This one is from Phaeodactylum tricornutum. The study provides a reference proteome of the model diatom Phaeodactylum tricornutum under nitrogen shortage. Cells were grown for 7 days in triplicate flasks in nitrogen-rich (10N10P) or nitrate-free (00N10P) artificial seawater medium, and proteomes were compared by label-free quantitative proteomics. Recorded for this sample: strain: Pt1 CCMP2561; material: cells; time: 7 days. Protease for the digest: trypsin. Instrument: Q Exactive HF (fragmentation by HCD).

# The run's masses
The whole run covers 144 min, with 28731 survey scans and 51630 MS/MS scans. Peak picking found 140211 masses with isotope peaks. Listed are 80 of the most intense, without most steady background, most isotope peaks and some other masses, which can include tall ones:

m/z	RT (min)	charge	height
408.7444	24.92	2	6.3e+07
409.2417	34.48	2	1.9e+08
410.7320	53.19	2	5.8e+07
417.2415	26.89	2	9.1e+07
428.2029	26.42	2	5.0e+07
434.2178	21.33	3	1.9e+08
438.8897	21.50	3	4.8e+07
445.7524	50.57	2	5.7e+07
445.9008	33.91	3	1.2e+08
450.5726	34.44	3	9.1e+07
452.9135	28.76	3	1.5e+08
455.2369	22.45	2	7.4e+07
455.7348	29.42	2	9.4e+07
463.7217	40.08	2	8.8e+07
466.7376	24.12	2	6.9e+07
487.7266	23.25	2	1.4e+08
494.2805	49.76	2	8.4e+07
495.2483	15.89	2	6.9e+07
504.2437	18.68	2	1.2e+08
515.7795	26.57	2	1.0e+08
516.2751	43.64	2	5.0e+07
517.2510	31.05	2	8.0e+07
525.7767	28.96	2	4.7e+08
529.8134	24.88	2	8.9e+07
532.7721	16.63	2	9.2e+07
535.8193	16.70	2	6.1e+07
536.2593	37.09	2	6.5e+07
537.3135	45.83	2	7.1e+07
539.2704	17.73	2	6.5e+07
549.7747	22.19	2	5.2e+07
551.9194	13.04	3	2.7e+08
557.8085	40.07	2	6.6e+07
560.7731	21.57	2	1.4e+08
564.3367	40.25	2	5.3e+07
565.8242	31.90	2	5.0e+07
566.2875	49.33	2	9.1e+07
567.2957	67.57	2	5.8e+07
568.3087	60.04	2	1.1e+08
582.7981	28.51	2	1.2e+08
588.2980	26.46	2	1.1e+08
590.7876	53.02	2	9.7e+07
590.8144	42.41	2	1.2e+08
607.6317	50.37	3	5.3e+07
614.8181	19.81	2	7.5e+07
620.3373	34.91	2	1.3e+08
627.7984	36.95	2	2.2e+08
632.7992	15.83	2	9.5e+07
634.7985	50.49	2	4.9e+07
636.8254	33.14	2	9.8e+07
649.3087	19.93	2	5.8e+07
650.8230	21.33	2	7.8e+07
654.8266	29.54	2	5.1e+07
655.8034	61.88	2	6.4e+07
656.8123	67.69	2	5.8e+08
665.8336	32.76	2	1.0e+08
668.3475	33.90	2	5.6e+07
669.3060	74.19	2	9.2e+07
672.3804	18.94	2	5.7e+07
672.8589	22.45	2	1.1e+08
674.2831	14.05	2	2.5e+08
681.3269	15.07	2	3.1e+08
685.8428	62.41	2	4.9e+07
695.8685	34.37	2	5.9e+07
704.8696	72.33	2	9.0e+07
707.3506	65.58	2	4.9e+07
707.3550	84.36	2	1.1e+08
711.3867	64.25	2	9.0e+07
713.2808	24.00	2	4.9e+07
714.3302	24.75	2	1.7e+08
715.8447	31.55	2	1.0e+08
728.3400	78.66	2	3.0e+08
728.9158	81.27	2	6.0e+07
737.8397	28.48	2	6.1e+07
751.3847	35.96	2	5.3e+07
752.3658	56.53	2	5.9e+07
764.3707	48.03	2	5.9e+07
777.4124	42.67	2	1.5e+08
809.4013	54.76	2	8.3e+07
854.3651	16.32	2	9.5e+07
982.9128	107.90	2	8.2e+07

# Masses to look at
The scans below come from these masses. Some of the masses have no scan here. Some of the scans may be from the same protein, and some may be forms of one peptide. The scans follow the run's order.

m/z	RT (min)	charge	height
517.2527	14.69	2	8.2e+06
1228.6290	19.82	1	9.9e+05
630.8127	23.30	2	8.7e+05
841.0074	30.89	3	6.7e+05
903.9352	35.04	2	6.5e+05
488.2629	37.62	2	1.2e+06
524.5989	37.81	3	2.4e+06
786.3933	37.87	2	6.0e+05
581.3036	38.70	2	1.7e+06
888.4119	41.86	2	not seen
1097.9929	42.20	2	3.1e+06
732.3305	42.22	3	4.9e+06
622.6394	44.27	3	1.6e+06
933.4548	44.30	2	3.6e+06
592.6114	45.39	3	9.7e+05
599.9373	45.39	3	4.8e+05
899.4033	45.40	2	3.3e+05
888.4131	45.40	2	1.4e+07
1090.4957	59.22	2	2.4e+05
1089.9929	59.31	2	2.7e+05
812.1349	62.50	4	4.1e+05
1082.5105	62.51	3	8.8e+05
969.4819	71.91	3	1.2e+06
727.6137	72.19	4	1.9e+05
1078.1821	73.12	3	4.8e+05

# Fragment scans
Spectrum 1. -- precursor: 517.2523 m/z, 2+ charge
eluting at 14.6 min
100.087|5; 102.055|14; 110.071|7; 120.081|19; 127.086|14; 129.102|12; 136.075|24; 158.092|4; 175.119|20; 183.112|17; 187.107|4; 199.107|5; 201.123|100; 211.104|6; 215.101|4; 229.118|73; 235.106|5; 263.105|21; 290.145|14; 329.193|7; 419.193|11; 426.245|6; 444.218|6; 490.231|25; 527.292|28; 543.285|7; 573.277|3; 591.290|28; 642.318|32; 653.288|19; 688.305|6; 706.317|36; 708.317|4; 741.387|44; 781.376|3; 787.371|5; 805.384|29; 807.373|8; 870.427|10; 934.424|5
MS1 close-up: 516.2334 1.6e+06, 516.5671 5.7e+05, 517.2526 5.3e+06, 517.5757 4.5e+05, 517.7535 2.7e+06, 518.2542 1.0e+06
Proposed peptide: VEVDTARPM[+15.9949]
Estimated probability: 99%
Marked peaks:
100.087|5 [?]; 102.055|14 [immonium E]; 110.071|7 [?]; 120.081|19 [?]; 127.086|14 [?]; 129.102|12 [?]; 136.075|24 [?]; 158.092|4 [?]; 175.119|20 [?]; 183.112|17 [?]; 187.107|4 [internal VD-28]; 199.107|5 [y2-64]; 201.123|100 [a2]; 211.104|6 [b2-18]; 215.101|4 [internal VD]; 229.118|73 [b2]; 235.106|5 [?]; 263.105|21 [y2]; 290.145|14 [?]; 329.193|7 [internal TAR]; 419.193|11 [?]; 426.245|6 [y4-64]; 444.218|6 [internal DTAR]; 490.231|25 [?]; 527.292|28 [y5-64]; 543.285|7 [?]; 573.277|3 [y5-18]; 591.290|28 [y5]; 642.318|32 [y6-64]; 653.288|19 [?]; 688.305|6 [y6-18]; 706.317|36 [y6]; 708.317|4 [?]; 741.387|44 [y7-64]; 781.376|3 [?]; 787.371|5 [y7-18]; 805.384|29 [y7]; 807.373|8 [?]; 870.427|10 [y8-64]; 934.424|5 [y8]

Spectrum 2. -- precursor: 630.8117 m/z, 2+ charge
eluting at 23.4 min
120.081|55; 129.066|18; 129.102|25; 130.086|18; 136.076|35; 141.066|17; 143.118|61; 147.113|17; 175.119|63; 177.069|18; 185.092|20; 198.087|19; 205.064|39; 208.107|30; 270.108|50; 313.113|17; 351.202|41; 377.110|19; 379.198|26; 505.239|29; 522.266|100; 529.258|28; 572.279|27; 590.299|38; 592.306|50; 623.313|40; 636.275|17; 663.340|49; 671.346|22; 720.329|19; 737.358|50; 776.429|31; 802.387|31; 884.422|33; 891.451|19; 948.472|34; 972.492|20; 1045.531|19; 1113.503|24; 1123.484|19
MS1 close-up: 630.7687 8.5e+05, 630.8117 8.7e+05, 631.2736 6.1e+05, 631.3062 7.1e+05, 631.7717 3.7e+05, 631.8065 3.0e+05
Proposed peptide: GASPGDLASGVSSR
Estimated probability: 99%
Marked peaks:
120.081|55 [?]; 129.066|18 [b2]; 129.102|25 [?]; 130.086|18 [?]; 136.076|35 [?]; 141.066|17 [?]; 143.118|61 [?]; 147.113|17 [?]; 175.119|63 [y1]; 177.069|18 [?]; 185.092|20 [?]; 198.087|19 [b3-18]; 205.064|39 [?]; 208.107|30 [?]; 270.108|50 [internal PGD]; 313.113|17 [?]; 351.202|41 [?]; 377.110|19 [?]; 379.198|26 [?]; 505.239|29 [?]; 522.266|100 [?]; 529.258|28 [?]; 572.279|27 [?]; 590.299|38 [?]; 592.306|50 [y6]; 623.313|40 [?]; 636.275|17 [?]; 663.340|49 [y7]; 671.346|22 [?]; 720.329|19 [?]; 737.358|50 [?]; 776.429|31 [y8]; 802.387|31 [?]; 884.422|33 [?]; 891.451|19 [y9]; 948.472|34 [y10]; 972.492|20 [?]; 1045.531|19 [y11]; 1113.503|24 [?]; 1123.484|19 [?]

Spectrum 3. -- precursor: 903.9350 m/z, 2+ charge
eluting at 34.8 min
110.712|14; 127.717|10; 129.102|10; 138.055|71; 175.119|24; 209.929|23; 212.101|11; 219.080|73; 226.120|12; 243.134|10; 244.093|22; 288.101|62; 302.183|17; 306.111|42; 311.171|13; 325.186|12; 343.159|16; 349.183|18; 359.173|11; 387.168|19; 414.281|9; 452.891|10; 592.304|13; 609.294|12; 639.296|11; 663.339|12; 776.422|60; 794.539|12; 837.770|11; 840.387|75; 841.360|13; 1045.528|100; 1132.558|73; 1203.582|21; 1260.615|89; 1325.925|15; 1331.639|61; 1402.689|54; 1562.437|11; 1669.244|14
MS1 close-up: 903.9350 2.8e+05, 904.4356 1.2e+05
Against scan 2, this peptide measures about 546.25 Da heavier. The peaks in common include scan 2's y1, y6, y7, y8 and y11.
Proposed peptide: AM[+15.9949]SVAAGASPGDLASGVSSR
Estimated probability: 99%
Marked peaks:
110.712|14 [?]; 127.717|10 [?]; 129.102|10 [?]; 138.055|71 [?]; 175.119|24 [y1]; 209.929|23 [?]; 212.101|11 [?]; 219.080|73 [b2]; 226.120|12 [?]; 243.134|10 [?]; 244.093|22 [?]; 288.101|62 [b3-18]; 302.183|17 [?]; 306.111|42 [b3]; 311.171|13 [?]; 325.186|12 [?]; 343.159|16 [?]; 349.183|18 [y3]; 359.173|11 [?]; 387.168|19 [b4-18]; 414.281|9 [?]; 452.891|10 [?]; 592.304|13 [y6]; 609.294|12 [?]; 639.296|11 [?]; 663.339|12 [y7]; 776.422|60 [y8]; 794.539|12 [?]; 837.770|11 [?]; 840.387|75 [?]; 841.360|13 [?]; 1045.528|100 [y11]; 1132.558|73 [y12]; 1203.582|21 [y13]; 1260.615|89 [y14]; 1325.925|15 [?]; 1331.639|61 [y15]; 1402.689|54 [y16]; 1562.437|11 [?]; 1669.244|14 [?]

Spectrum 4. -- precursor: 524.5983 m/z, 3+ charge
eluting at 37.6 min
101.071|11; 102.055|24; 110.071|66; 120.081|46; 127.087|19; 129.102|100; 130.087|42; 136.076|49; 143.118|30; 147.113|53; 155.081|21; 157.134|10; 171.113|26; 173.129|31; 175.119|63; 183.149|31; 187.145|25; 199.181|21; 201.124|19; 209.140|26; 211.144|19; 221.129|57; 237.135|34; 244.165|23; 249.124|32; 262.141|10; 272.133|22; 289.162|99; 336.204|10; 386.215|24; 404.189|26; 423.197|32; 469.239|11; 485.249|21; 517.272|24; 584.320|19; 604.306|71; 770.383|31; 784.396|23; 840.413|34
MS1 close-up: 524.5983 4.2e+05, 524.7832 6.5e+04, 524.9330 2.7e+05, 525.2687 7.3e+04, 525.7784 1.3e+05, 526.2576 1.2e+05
Proposed peptide: TFVHVADPTSIDNR
Estimated probability: 99%
Marked peaks:
101.071|11 [?]; 102.055|24 [?]; 110.071|66 [immonium H]; 120.081|46 [immonium F]; 127.087|19 [?]; 129.102|100 [?]; 130.087|42 [?]; 136.076|49 [?]; 143.118|30 [internal VA-28]; 147.113|53 [?]; 155.081|21 [?]; 157.134|10 [?]; 171.113|26 [internal VA]; 173.129|31 [internal SI-28]; 175.119|63 [y1]; 183.149|31 [?]; 187.145|25 [?]; 199.181|21 [?]; 201.124|19 [internal SI]; 209.140|26 [internal VH-28]; 211.144|19 [?]; 221.129|57 [a2]; 237.135|34 [internal VH]; 244.165|23 [?]; 249.124|32 [b2]; 262.141|10 [?]; 272.133|22 [y2-17]; 289.162|99 [y2]; 336.204|10 [internal VHV]; 386.215|24 [?]; 404.189|26 [y3]; 423.197|32 [internal HVAD]; 469.239|11 [?]; 485.249|21 [b4]; 517.272|24 [y4]; 584.320|19 [b5]; 604.306|71 [y5]; 770.383|31 [b7]; 784.396|23 [y7-18]; 840.413|34 [?]

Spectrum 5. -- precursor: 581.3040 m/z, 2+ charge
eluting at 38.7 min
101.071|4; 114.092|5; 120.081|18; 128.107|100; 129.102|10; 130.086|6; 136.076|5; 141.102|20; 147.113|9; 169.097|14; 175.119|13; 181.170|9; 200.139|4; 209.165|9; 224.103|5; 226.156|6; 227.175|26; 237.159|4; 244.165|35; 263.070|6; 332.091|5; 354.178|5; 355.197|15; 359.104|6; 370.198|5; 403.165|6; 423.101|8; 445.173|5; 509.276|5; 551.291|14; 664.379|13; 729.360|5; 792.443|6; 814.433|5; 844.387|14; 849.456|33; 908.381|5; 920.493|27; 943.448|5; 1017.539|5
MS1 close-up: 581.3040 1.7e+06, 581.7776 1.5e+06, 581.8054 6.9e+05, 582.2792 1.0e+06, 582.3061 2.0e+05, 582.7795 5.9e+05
Proposed peptide: GSPAGQLFQTR
Estimated probability: 99%
Marked peaks:
101.071|4 [immonium Q]; 114.092|5 [?]; 120.081|18 [immonium F]; 128.107|100 [?]; 129.102|10 [?]; 130.086|6 [?]; 136.076|5 [?]; 141.102|20 [?]; 147.113|9 [?]; 169.097|14 [?]; 175.119|13 [y1]; 181.170|9 [?]; 200.139|4 [?]; 209.165|9 [?]; 224.103|5 [b3-18]; 226.156|6 [?]; 227.175|26 [?]; 237.159|4 [?]; 244.165|35 [?]; 263.070|6 [?]; 332.091|5 [?]; 354.178|5 [internal PAGQ]; 355.197|15 [?]; 359.104|6 [?]; 370.198|5 [?]; 403.165|6 [?]; 423.101|8 [?]; 445.173|5 [?]; 509.276|5 [y9(2+)]; 551.291|14 [y4]; 664.379|13 [y5]; 729.360|5 [?]; 792.443|6 [y6]; 814.433|5 [?]; 844.387|14 [?]; 849.456|33 [y7]; 908.381|5 [?]; 920.493|27 [y8]; 943.448|5 [?]; 1017.539|5 [y9]

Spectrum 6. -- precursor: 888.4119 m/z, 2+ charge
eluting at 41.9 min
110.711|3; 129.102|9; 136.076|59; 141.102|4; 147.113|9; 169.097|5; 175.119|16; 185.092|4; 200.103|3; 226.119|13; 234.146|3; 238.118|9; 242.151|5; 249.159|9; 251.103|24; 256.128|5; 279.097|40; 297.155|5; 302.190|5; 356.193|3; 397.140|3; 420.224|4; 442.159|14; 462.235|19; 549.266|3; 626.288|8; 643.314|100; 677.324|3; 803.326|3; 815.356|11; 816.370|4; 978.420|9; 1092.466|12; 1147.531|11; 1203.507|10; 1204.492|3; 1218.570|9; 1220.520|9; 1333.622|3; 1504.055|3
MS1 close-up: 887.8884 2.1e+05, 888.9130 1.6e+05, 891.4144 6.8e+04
Proposed peptide: GSSPASAADGNLAQEWSK
Estimated probability: 90%
Marked peaks:
110.711|3 [?]; 129.102|9 [y1-18]; 136.076|59 [?]; 141.102|4 [?]; 147.113|9 [y1]; 169.097|5 [?]; 175.119|16 [?]; 185.092|4 [?]; 200.103|3 [?]; 226.119|13 [?]; 234.146|3 [y2]; 238.118|9 [?]; 242.151|5 [?]; 249.159|9 [?]; 251.103|24 [?]; 256.128|5 [?]; 279.097|40 [?]; 297.155|5 [?]; 302.190|5 [?]; 356.193|3 [?]; 397.140|3 [?]; 420.224|4 [y3]; 442.159|14 [?]; 462.235|19 [?]; 549.266|3 [y4]; 626.288|8 [?]; 643.314|100 [?]; 677.324|3 [y5]; 803.326|3 [?]; 815.356|11 [?]; 816.370|4 [?]; 978.420|9 [?]; 1092.466|12 [?]; 1147.531|11 [y10]; 1203.507|10 [?]; 1204.492|3 [?]; 1218.570|9 [y11]; 1220.520|9 [?]; 1333.622|3 [?]; 1504.055|3 [?]
Further peaks fit a co-eluting peptide: DYYIQNYGDPNAGER (2+), giving y1 175.119, b2 279.097, b3 442.159, y6 643.314, y9 978.420, y10 1092.466, y11 1220.520

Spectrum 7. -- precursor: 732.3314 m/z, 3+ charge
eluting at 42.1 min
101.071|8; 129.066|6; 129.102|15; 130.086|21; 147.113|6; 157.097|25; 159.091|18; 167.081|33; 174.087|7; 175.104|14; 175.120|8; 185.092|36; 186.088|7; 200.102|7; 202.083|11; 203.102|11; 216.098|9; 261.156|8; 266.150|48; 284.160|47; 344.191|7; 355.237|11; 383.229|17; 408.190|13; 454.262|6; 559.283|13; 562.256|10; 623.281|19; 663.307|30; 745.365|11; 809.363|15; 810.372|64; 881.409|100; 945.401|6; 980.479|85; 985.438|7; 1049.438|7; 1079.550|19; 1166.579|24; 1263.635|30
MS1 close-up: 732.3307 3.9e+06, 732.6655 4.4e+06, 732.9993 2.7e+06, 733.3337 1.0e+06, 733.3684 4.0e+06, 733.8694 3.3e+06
Proposed peptide: NSGQQGSTANLAQEWSQM[+15.9949]NK
Estimated probability: 90%
Marked peaks:
101.071|8 [immonium Q]; 129.066|6 [?]; 129.102|15 [y1-18]; 130.086|21 [y1-17]; 147.113|6 [y1]; 157.097|25 [?]; 159.091|18 [immonium W]; 167.081|33 [?]; 174.087|7 [a2]; 175.104|14 [?]; 175.120|8 [?]; 185.092|36 [?]; 186.088|7 [?]; 200.102|7 [?]; 202.083|11 [b2]; 203.102|11 [?]; 216.098|9 [?]; 261.156|8 [y2]; 266.150|48 [?]; 284.160|47 [?]; 344.191|7 [y3-64]; 355.237|11 [?]; 383.229|17 [?]; 408.190|13 [y3]; 454.262|6 [?]; 559.283|13 [y5-64]; 562.256|10 [?]; 623.281|19 [y5]; 663.307|30 [?]; 745.365|11 [y6-64]; 809.363|15 [y6]; 810.372|64 [?]; 881.409|100 [?]; 945.401|6 [b10]; 980.479|85 [?]; 985.438|7 [?]; 1049.438|7 [y8-17]; 1079.550|19 [?]; 1166.579|24 [?]; 1263.635|30 [?]

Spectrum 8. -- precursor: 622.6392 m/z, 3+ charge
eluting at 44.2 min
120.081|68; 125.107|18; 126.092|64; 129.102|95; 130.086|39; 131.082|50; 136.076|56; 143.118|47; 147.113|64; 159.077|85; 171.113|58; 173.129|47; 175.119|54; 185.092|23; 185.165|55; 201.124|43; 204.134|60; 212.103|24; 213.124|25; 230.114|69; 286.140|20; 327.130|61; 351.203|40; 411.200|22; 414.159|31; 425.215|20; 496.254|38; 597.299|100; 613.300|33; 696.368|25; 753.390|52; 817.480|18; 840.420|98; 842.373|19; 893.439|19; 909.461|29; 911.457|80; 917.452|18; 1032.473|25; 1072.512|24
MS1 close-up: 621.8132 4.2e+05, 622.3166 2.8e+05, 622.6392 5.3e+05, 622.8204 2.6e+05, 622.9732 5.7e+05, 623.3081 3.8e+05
Proposed peptide: SAAAGASPNDLASGVTASYR
Estimated probability: 99%
Marked peaks:
120.081|68 [?]; 125.107|18 [?]; 126.092|64 [?]; 129.102|95 [?]; 130.086|39 [?]; 131.082|50 [a2]; 136.076|56 [immonium Y]; 143.118|47 [?]; 147.113|64 [?]; 159.077|85 [b2]; 171.113|58 [?]; 173.129|47 [internal VT-28]; 175.119|54 [y1]; 185.092|23 [internal SP]; 185.165|55 [?]; 201.124|43 [internal VT]; 204.134|60 [?]; 212.103|24 [b3-18]; 213.124|25 [?]; 230.114|69 [b3]; 286.140|20 [?]; 327.130|61 [internal PND]; 351.203|40 [?]; 411.200|22 [b6-18]; 414.159|31 [?]; 425.215|20 [y3]; 496.254|38 [y4]; 597.299|100 [y5]; 613.300|33 [b8]; 696.368|25 [y6]; 753.390|52 [y7]; 817.480|18 [?]; 840.420|98 [y8]; 842.373|19 [b10]; 893.439|19 [?]; 909.461|29 [?]; 911.457|80 [y9]; 917.452|18 [?]; 1032.473|25 [?]; 1072.512|24 [?]

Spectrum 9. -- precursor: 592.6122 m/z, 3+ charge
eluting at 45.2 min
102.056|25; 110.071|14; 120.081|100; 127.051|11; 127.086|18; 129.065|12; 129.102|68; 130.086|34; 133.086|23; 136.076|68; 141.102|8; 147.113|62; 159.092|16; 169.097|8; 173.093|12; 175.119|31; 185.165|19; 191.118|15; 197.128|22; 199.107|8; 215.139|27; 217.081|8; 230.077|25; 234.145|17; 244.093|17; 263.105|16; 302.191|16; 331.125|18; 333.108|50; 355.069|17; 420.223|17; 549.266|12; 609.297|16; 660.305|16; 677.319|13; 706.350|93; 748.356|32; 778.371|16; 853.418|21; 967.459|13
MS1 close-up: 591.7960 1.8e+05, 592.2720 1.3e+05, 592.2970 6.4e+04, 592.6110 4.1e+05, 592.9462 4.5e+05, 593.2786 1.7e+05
The same neutral mass as scan 6, at another charge, but 3 min later. Shared peaks include that scan's y1, y2, y3, y4 and y5.
Proposed peptide: GSSPASAADGNLAQEWSK
Estimated probability: 90%
Marked peaks:
102.056|25 [immonium E]; 110.071|14 [?]; 120.081|100 [?]; 127.051|11 [b2-18]; 127.086|18 [?]; 129.065|12 [?]; 129.102|68 [y1-18]; 130.086|34 [y1-17]; 133.086|23 [?]; 136.076|68 [?]; 141.102|8 [?]; 147.113|62 [y1]; 159.092|16 [immonium W]; 169.097|8 [?]; 173.093|12 [?]; 175.119|31 [?]; 185.165|19 [?]; 191.118|15 [?]; 197.128|22 [?]; 199.107|8 [?]; 215.139|27 [?]; 217.081|8 [?]; 230.077|25 [?]; 234.145|17 [y2]; 244.093|17 [internal ADG]; 263.105|16 [?]; 302.191|16 [?]; 331.125|18 [?]; 333.108|50 [?]; 355.069|17 [?]; 420.223|17 [y3]; 549.266|12 [y4]; 609.297|16 [?]; 660.305|16 [y5-17]; 677.319|13 [y5]; 706.350|93 [?]; 748.356|32 [y6]; 778.371|16 [?]; 853.418|21 [?]; 967.459|13 [?]

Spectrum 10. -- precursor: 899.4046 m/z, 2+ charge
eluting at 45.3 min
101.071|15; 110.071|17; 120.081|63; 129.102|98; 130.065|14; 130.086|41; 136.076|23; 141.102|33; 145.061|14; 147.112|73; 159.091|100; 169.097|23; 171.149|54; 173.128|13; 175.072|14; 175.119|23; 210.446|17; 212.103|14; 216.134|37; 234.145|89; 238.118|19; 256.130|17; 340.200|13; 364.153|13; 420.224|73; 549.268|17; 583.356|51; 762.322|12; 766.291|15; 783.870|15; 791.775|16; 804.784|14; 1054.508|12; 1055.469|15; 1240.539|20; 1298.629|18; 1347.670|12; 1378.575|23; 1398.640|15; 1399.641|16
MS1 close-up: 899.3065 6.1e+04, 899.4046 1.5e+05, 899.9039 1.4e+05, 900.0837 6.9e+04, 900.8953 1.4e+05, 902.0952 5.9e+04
Compared with scan 9, this peptide measures about 21.98 Da heavier. Recurring here: scan 9's y1, y2, y3 and y4.
Proposed peptide: GSSPASAADGNLAQEWSK plus a sodium ion in place of a proton (+21.982 Da), site not determined
Estimated probability: 90%
Marked peaks:
101.071|15 [immonium Q]; 110.071|17 [?]; 120.081|63 [?]; 129.102|98 [y1-18]; 130.065|14 [?]; 130.086|41 [y1-17]; 136.076|23 [?]; 141.102|33 [internal PA-28]; 145.061|14 [b2]; 147.112|73 [y1]; 159.091|100 [immonium W]; 169.097|23 [internal PA]; 171.149|54 [?]; 173.128|13 [?]; 175.072|14 [internal SS]; 175.119|23 [?]; 210.446|17 [?]; 212.103|14 [?]; 216.134|37 [y2-18]; 234.145|89 [y2]; 238.118|19 [internal SPA-18]; 256.130|17 [internal SPA]; 340.200|13 [?]; 364.153|13 [?]; 420.224|73 [y3]; 549.268|17 [y4]; 583.356|51 [?]; 762.322|12 [?]; 766.291|15 [b9]; 783.870|15 [y15(2+)]; 791.775|16 [?]; 804.784|14 [?]; 1054.508|12 [?]; 1055.469|15 [?]; 1240.539|20 [y11]; 1298.629|18 [?]; 1347.670|12 [?]; 1378.575|23 [b15]; 1398.640|15 [y13]; 1399.641|16 [y13 isotope]

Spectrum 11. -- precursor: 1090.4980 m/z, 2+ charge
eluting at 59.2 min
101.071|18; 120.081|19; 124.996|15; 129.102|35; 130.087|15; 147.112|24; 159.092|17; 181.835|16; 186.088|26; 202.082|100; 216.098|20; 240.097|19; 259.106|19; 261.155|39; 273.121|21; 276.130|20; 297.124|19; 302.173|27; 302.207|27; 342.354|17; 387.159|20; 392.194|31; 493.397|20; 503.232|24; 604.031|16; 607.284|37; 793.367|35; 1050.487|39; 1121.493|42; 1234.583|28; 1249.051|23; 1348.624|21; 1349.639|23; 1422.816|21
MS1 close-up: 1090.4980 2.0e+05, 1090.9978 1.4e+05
Proposed peptide: NSGQQGSTANLAQEWSQMNK at M+1
Estimated probability: 98%
Marked peaks:
101.071|18 [immonium Q]; 120.081|19 [?]; 124.996|15 [?]; 129.102|35 [y1-18]; 130.087|15 [y1-17]; 147.112|24 [y1]; 159.092|17 [immonium W]; 181.835|16 [?]; 186.088|26 [internal GQ]; 202.082|100 [b2]; 216.098|20 [internal SQ]; 240.097|19 [?]; 259.106|19 [b3]; 261.155|39 [y2]; 273.121|21 [internal SGQ]; 276.130|20 [?]; 297.124|19 [?]; 302.173|27 [?]; 302.207|27 [?]; 342.354|17 [?]; 387.159|20 [b4]; 392.194|31 [y3]; 493.397|20 [?]; 503.232|24 [y4-17]; 604.031|16 [?]; 607.284|37 [y5]; 793.367|35 [y6]; 1050.487|39 [?]; 1121.493|42 [y9]; 1234.583|28 [y10]; 1249.051|23 [?]; 1348.624|21 [y11]; 1349.639|23 [y11 isotope]; 1422.816|21 [?]

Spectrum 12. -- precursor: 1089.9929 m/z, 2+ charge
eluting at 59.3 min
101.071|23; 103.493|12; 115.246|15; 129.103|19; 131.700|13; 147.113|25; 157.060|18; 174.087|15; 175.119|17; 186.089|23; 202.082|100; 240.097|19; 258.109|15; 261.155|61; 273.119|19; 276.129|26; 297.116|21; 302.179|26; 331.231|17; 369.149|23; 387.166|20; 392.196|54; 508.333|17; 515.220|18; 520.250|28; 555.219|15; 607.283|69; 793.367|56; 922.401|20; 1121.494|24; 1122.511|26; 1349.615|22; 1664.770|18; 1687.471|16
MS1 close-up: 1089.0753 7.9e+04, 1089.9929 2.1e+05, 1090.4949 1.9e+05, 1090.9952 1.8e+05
Against scan 7, the neutral mass is about 16.00 Da lighter. Recurring here: that scan's b2, y1 and y2. Shifted by that mass: scan 7's y3 to 392.196, y5 to 607.283, y6 to 793.367.
Proposed peptide: NSGQQGSTANLAQEWSQMNK
Estimated probability: 99%
Marked peaks:
101.071|23 [immonium Q]; 103.493|12 [?]; 115.246|15 [?]; 129.103|19 [y1-18]; 131.700|13 [?]; 147.113|25 [y1]; 157.060|18 [?]; 174.087|15 [a2]; 175.119|17 [?]; 186.089|23 [internal GQ]; 202.082|100 [b2]; 240.097|19 [internal QE-18]; 258.109|15 [internal QE]; 261.155|61 [y2]; 273.119|19 [internal SGQ]; 276.129|26 [?]; 297.116|21 [?]; 302.179|26 [?]; 331.231|17 [?]; 369.149|23 [b4-18]; 387.166|20 [b4]; 392.196|54 [y3]; 508.333|17 [?]; 515.220|18 [b5]; 520.250|28 [y4]; 555.219|15 [b6-17]; 607.283|69 [y5]; 793.367|56 [y6]; 922.401|20 [y7]; 1121.494|24 [y9]; 1122.511|26 [?]; 1349.615|22 [?]; 1664.770|18 [y15]; 1687.471|16 [?]

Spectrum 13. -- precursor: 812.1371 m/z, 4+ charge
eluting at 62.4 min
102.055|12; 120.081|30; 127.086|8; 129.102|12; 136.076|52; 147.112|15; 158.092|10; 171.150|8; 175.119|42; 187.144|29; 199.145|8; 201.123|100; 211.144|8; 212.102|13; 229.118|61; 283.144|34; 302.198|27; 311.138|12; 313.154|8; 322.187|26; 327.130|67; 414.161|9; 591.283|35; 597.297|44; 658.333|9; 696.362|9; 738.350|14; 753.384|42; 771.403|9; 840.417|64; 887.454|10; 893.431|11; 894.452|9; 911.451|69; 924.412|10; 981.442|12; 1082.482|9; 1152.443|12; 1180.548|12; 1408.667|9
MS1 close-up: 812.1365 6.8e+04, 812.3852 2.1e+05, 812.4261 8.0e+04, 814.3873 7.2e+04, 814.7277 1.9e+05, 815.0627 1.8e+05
Relative to scan 8, the neutral mass is about 1379.62 Da heavier. The peaks in common include scan 8's y1, y5, y6, y7, y8 and y9.
Proposed peptide: VEVDTARPM[+15.9949]FAM[+15.9949]SAAAGASPNDLASGVTASYR
Estimated probability: 90%
Marked peaks:
102.055|12 [immonium E]; 120.081|30 [immonium F]; 127.086|8 [?]; 129.102|12 [?]; 136.076|52 [immonium Y]; 147.112|15 [?]; 158.092|10 [y1-17]; 171.150|8 [?]; 175.119|42 [y1]; 187.144|29 [?]; 199.145|8 [?]; 201.123|100 [a2]; 211.144|8 [?]; 212.102|13 [internal PN]; 229.118|61 [b2]; 283.144|34 [?]; 302.198|27 [?]; 311.138|12 [?]; 313.154|8 [?]; 322.187|26 [?]; 327.130|67 [internal PND]; 414.161|9 [internal SPND]; 591.283|35 [?]; 597.297|44 [y5]; 658.333|9 [?]; 696.362|9 [y6]; 738.350|14 [?]; 753.384|42 [y7]; 771.403|9 [b7]; 840.417|64 [y8]; 887.454|10 [?]; 893.431|11 [y9-18]; 894.452|9 [?]; 911.451|69 [y9]; 924.412|10 [?]; 981.442|12 [?]; 1082.482|9 [?]; 1152.443|12 [?]; 1180.548|12 [y24-18(2+)]; 1408.667|9 [?]

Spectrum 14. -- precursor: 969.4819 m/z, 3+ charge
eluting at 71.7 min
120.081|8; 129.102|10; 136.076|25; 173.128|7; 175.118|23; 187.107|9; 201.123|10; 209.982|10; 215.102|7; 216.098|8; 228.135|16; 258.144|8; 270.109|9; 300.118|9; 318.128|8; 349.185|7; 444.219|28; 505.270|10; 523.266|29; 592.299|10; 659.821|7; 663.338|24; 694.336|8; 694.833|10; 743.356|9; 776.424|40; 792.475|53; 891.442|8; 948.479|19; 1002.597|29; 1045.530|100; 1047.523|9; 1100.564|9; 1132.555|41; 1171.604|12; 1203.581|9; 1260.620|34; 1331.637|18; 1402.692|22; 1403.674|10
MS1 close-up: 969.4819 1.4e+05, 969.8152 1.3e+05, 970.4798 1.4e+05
Compared with scan 3, this peptide measures about 1099.57 Da heavier. Shared peaks include that scan's y7, y8, y11, y12, y13, y14, y15 and y16.
Proposed peptide: VDVDTGRPLFAM[+15.9949]SVAAGASPGDLASGVSSR
Estimated probability: 99%
Marked peaks:
120.081|8 [immonium F]; 129.102|10 [?]; 136.076|25 [?]; 173.128|7 [?]; 175.118|23 [y1]; 187.107|9 [a2]; 201.123|10 [?]; 209.982|10 [?]; 215.102|7 [b2]; 216.098|8 [internal GAS]; 228.135|16 [?]; 258.144|8 [internal SVA]; 270.109|9 [internal PGD]; 300.118|9 [?]; 318.128|8 [?]; 349.185|7 [y3]; 444.219|28 [?]; 505.270|10 [y5]; 523.266|29 [y11(2+)]; 592.299|10 [y6]; 659.821|7 [b12(2+)]; 663.338|24 [y7]; 694.336|8 [b13-18(2+)]; 694.833|10 [b13-17(2+)]; 743.356|9 [b7]; 776.424|40 [y8]; 792.475|53 [?]; 891.442|8 [y9]; 948.479|19 [y10]; 1002.597|29 [?]; 1045.530|100 [y11]; 1047.523|9 [?]; 1100.564|9 [b10]; 1132.555|41 [y12]; 1171.604|12 [b11]; 1203.581|9 [y13]; 1260.620|34 [y14]; 1331.637|18 [y15]; 1402.692|22 [y16]; 1403.674|10 [?]

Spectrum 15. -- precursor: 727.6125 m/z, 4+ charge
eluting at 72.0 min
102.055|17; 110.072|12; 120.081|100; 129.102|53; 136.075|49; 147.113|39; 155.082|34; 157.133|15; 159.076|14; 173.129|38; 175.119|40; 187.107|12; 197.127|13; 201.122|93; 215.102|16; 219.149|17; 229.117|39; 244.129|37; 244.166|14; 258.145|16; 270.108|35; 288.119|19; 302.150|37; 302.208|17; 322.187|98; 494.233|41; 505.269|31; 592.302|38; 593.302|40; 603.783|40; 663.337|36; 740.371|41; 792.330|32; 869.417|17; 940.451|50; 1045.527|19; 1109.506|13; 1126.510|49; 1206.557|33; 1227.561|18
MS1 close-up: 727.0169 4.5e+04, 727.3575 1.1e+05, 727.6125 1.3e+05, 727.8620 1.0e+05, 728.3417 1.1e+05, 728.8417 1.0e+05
Proposed peptide: VDVDTGRPLFAM[+15.9949]SVAAGASPGDLASGVSSR at M+1
Estimated probability: 60%
Marked peaks:
102.055|17 [?]; 110.072|12 [?]; 120.081|100 [immonium F]; 129.102|53 [?]; 136.075|49 [?]; 147.113|39 [?]; 155.082|34 [?]; 157.133|15 [?]; 159.076|14 [?]; 173.129|38 [?]; 175.119|40 [y1]; 187.107|12 [a2]; 197.127|13 [?]; 201.122|93 [?]; 215.102|16 [b2]; 219.149|17 [?]; 229.117|39 [?]; 244.129|37 [internal SGV]; 244.166|14 [?]; 258.145|16 [internal SVA]; 270.108|35 [internal PGD]; 288.119|19 [?]; 302.150|37 [?]; 302.208|17 [?]; 322.187|98 [?]; 494.233|41 [?]; 505.269|31 [y5]; 592.302|38 [y6]; 593.302|40 [y13-18(2+)]; 603.783|40 [?]; 663.337|36 [y7]; 740.371|41 [?]; 792.330|32 [?]; 869.417|17 [?]; 940.451|50 [?]; 1045.527|19 [y11]; 1109.506|13 [?]; 1126.510|49 [?]; 1206.557|33 [?]; 1227.561|18 [?]

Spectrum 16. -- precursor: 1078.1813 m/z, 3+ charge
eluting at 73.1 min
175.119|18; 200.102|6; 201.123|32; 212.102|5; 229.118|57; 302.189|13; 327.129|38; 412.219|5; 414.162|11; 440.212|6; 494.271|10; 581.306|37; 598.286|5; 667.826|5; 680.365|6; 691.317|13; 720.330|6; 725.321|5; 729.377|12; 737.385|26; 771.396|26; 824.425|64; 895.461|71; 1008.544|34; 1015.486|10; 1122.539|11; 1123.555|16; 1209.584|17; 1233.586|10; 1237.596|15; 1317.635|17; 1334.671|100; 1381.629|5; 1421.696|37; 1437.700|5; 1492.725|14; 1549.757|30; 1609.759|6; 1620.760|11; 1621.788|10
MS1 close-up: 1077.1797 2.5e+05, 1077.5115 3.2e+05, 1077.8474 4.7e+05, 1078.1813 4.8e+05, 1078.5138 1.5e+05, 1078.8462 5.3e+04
Proposed peptide: VEVDTARPM[+15.9949]FAMSAAAGASPNDLASGVTASYR at M+3
Estimated probability: 55%
Marked peaks:
175.119|18 [y1]; 200.102|6 [internal AAG]; 201.123|32 [a2]; 212.102|5 [?]; 229.118|57 [b2]; 302.189|13 [?]; 327.129|38 [internal PND]; 412.219|5 [?]; 414.162|11 [internal SPND]; 440.212|6 [internal PNDL]; 494.271|10 [?]; 581.306|37 [?]; 598.286|5 [internal PNDLAS]; 667.826|5 [?]; 680.365|6 [?]; 691.317|13 [?]; 720.330|6 [?]; 725.321|5 [?]; 729.377|12 [?]; 737.385|26 [?]; 771.396|26 [b7]; 824.425|64 [?]; 895.461|71 [?]; 1008.544|34 [?]; 1015.486|10 [b9]; 1122.539|11 [y11-17]; 1123.555|16 [?]; 1209.584|17 [?]; 1233.586|10 [b11]; 1237.596|15 [?]; 1317.635|17 [?]; 1334.671|100 [?]; 1381.629|5 [?]; 1421.696|37 [?]; 1437.700|5 [y14]; 1492.725|14 [?]; 1549.757|30 [?]; 1609.759|6 [?]; 1620.760|11 [?]; 1621.788|10 [?]

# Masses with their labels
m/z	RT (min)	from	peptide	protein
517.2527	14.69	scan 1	VEVDTARPM[+15.9949]	Uncharacterized protein (B5Y3J4)
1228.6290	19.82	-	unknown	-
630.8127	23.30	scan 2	GASPGDLASGVSSR	Uncharacterized protein (B5Y3J4)
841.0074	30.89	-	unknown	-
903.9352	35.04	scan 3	AM[+15.9949]SVAAGASPGDLASGVSSR	Uncharacterized protein (B5Y3J4)
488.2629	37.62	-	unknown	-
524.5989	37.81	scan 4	TFVHVADPTSIDNR	Uncharacterized protein (B5Y3J4)
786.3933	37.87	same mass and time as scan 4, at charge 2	TFVHVADPTSIDNR	Uncharacterized protein (B5Y3J4)
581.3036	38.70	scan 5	GSPAGQLFQTR	Uncharacterized protein (B5Y3J4)
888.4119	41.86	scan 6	GSSPASAADGNLAQEWSK	Uncharacterized protein (B5Y3J4)
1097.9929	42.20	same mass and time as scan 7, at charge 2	NSGQQGSTANLAQEWSQM[+15.9949]NK	Uncharacterized protein (B5Y3J4)
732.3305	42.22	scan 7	NSGQQGSTANLAQEWSQM[+15.9949]NK	Uncharacterized protein (B5Y3J4)
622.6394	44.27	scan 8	SAAAGASPNDLASGVTASYR	Uncharacterized protein (B5Y3J4)
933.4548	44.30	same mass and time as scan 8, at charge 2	SAAAGASPNDLASGVTASYR	Uncharacterized protein (B5Y3J4)
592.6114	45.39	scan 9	GSSPASAADGNLAQEWSK	Uncharacterized protein (B5Y3J4)
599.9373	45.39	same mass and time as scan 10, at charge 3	GSSPASAADGNLAQEWSK and a sodium ion in place of a proton (+21.982 Da), position not fixed by the fragments	Uncharacterized protein (B5Y3J4)
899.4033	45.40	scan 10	GSSPASAADGNLAQEWSK and a sodium ion in place of a proton (+21.982 Da), position not fixed by the fragments	Uncharacterized protein (B5Y3J4)
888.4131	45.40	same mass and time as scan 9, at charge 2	GSSPASAADGNLAQEWSK	Uncharacterized protein (B5Y3J4)
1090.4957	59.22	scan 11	NSGQQGSTANLAQEWSQMNK at M+1	Uncharacterized protein (B5Y3J4)
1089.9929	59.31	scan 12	NSGQQGSTANLAQEWSQMNK	Uncharacterized protein (B5Y3J4)
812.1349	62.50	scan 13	VEVDTARPM[+15.9949]FAM[+15.9949]SAAAGASPNDLASGVTASYR	Uncharacterized protein (B5Y3J4)
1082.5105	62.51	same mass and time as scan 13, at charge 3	VEVDTARPM[+15.9949]FAM[+15.9949]SAAAGASPNDLASGVTASYR	Uncharacterized protein (B5Y3J4)
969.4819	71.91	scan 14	VDVDTGRPLFAM[+15.9949]SVAAGASPGDLASGVSSR	Uncharacterized protein (B5Y3J4)
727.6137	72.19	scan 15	VDVDTGRPLFAM[+15.9949]SVAAGASPGDLASGVSSR at M+1 (uncertain)	Uncharacterized protein (B5Y3J4), if the peptide is right
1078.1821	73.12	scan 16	VEVDTARPM[+15.9949]FAMSAAAGASPNDLASGVTASYR at M+3 (uncertain)	Uncharacterized protein (B5Y3J4), if the peptide is right

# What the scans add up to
- Scans 1, 2, 3, 4, 5, 6, 7, 8, 9, 10, 11, 12, 13 and 14: 10 peptides of Uncharacterized protein (PHATR_46710, B5Y3J4). These scans cover residues 174-198, 217-266, 341-372 and 376-393 of its 648 residues. Scans 15 and 16 may belong here too.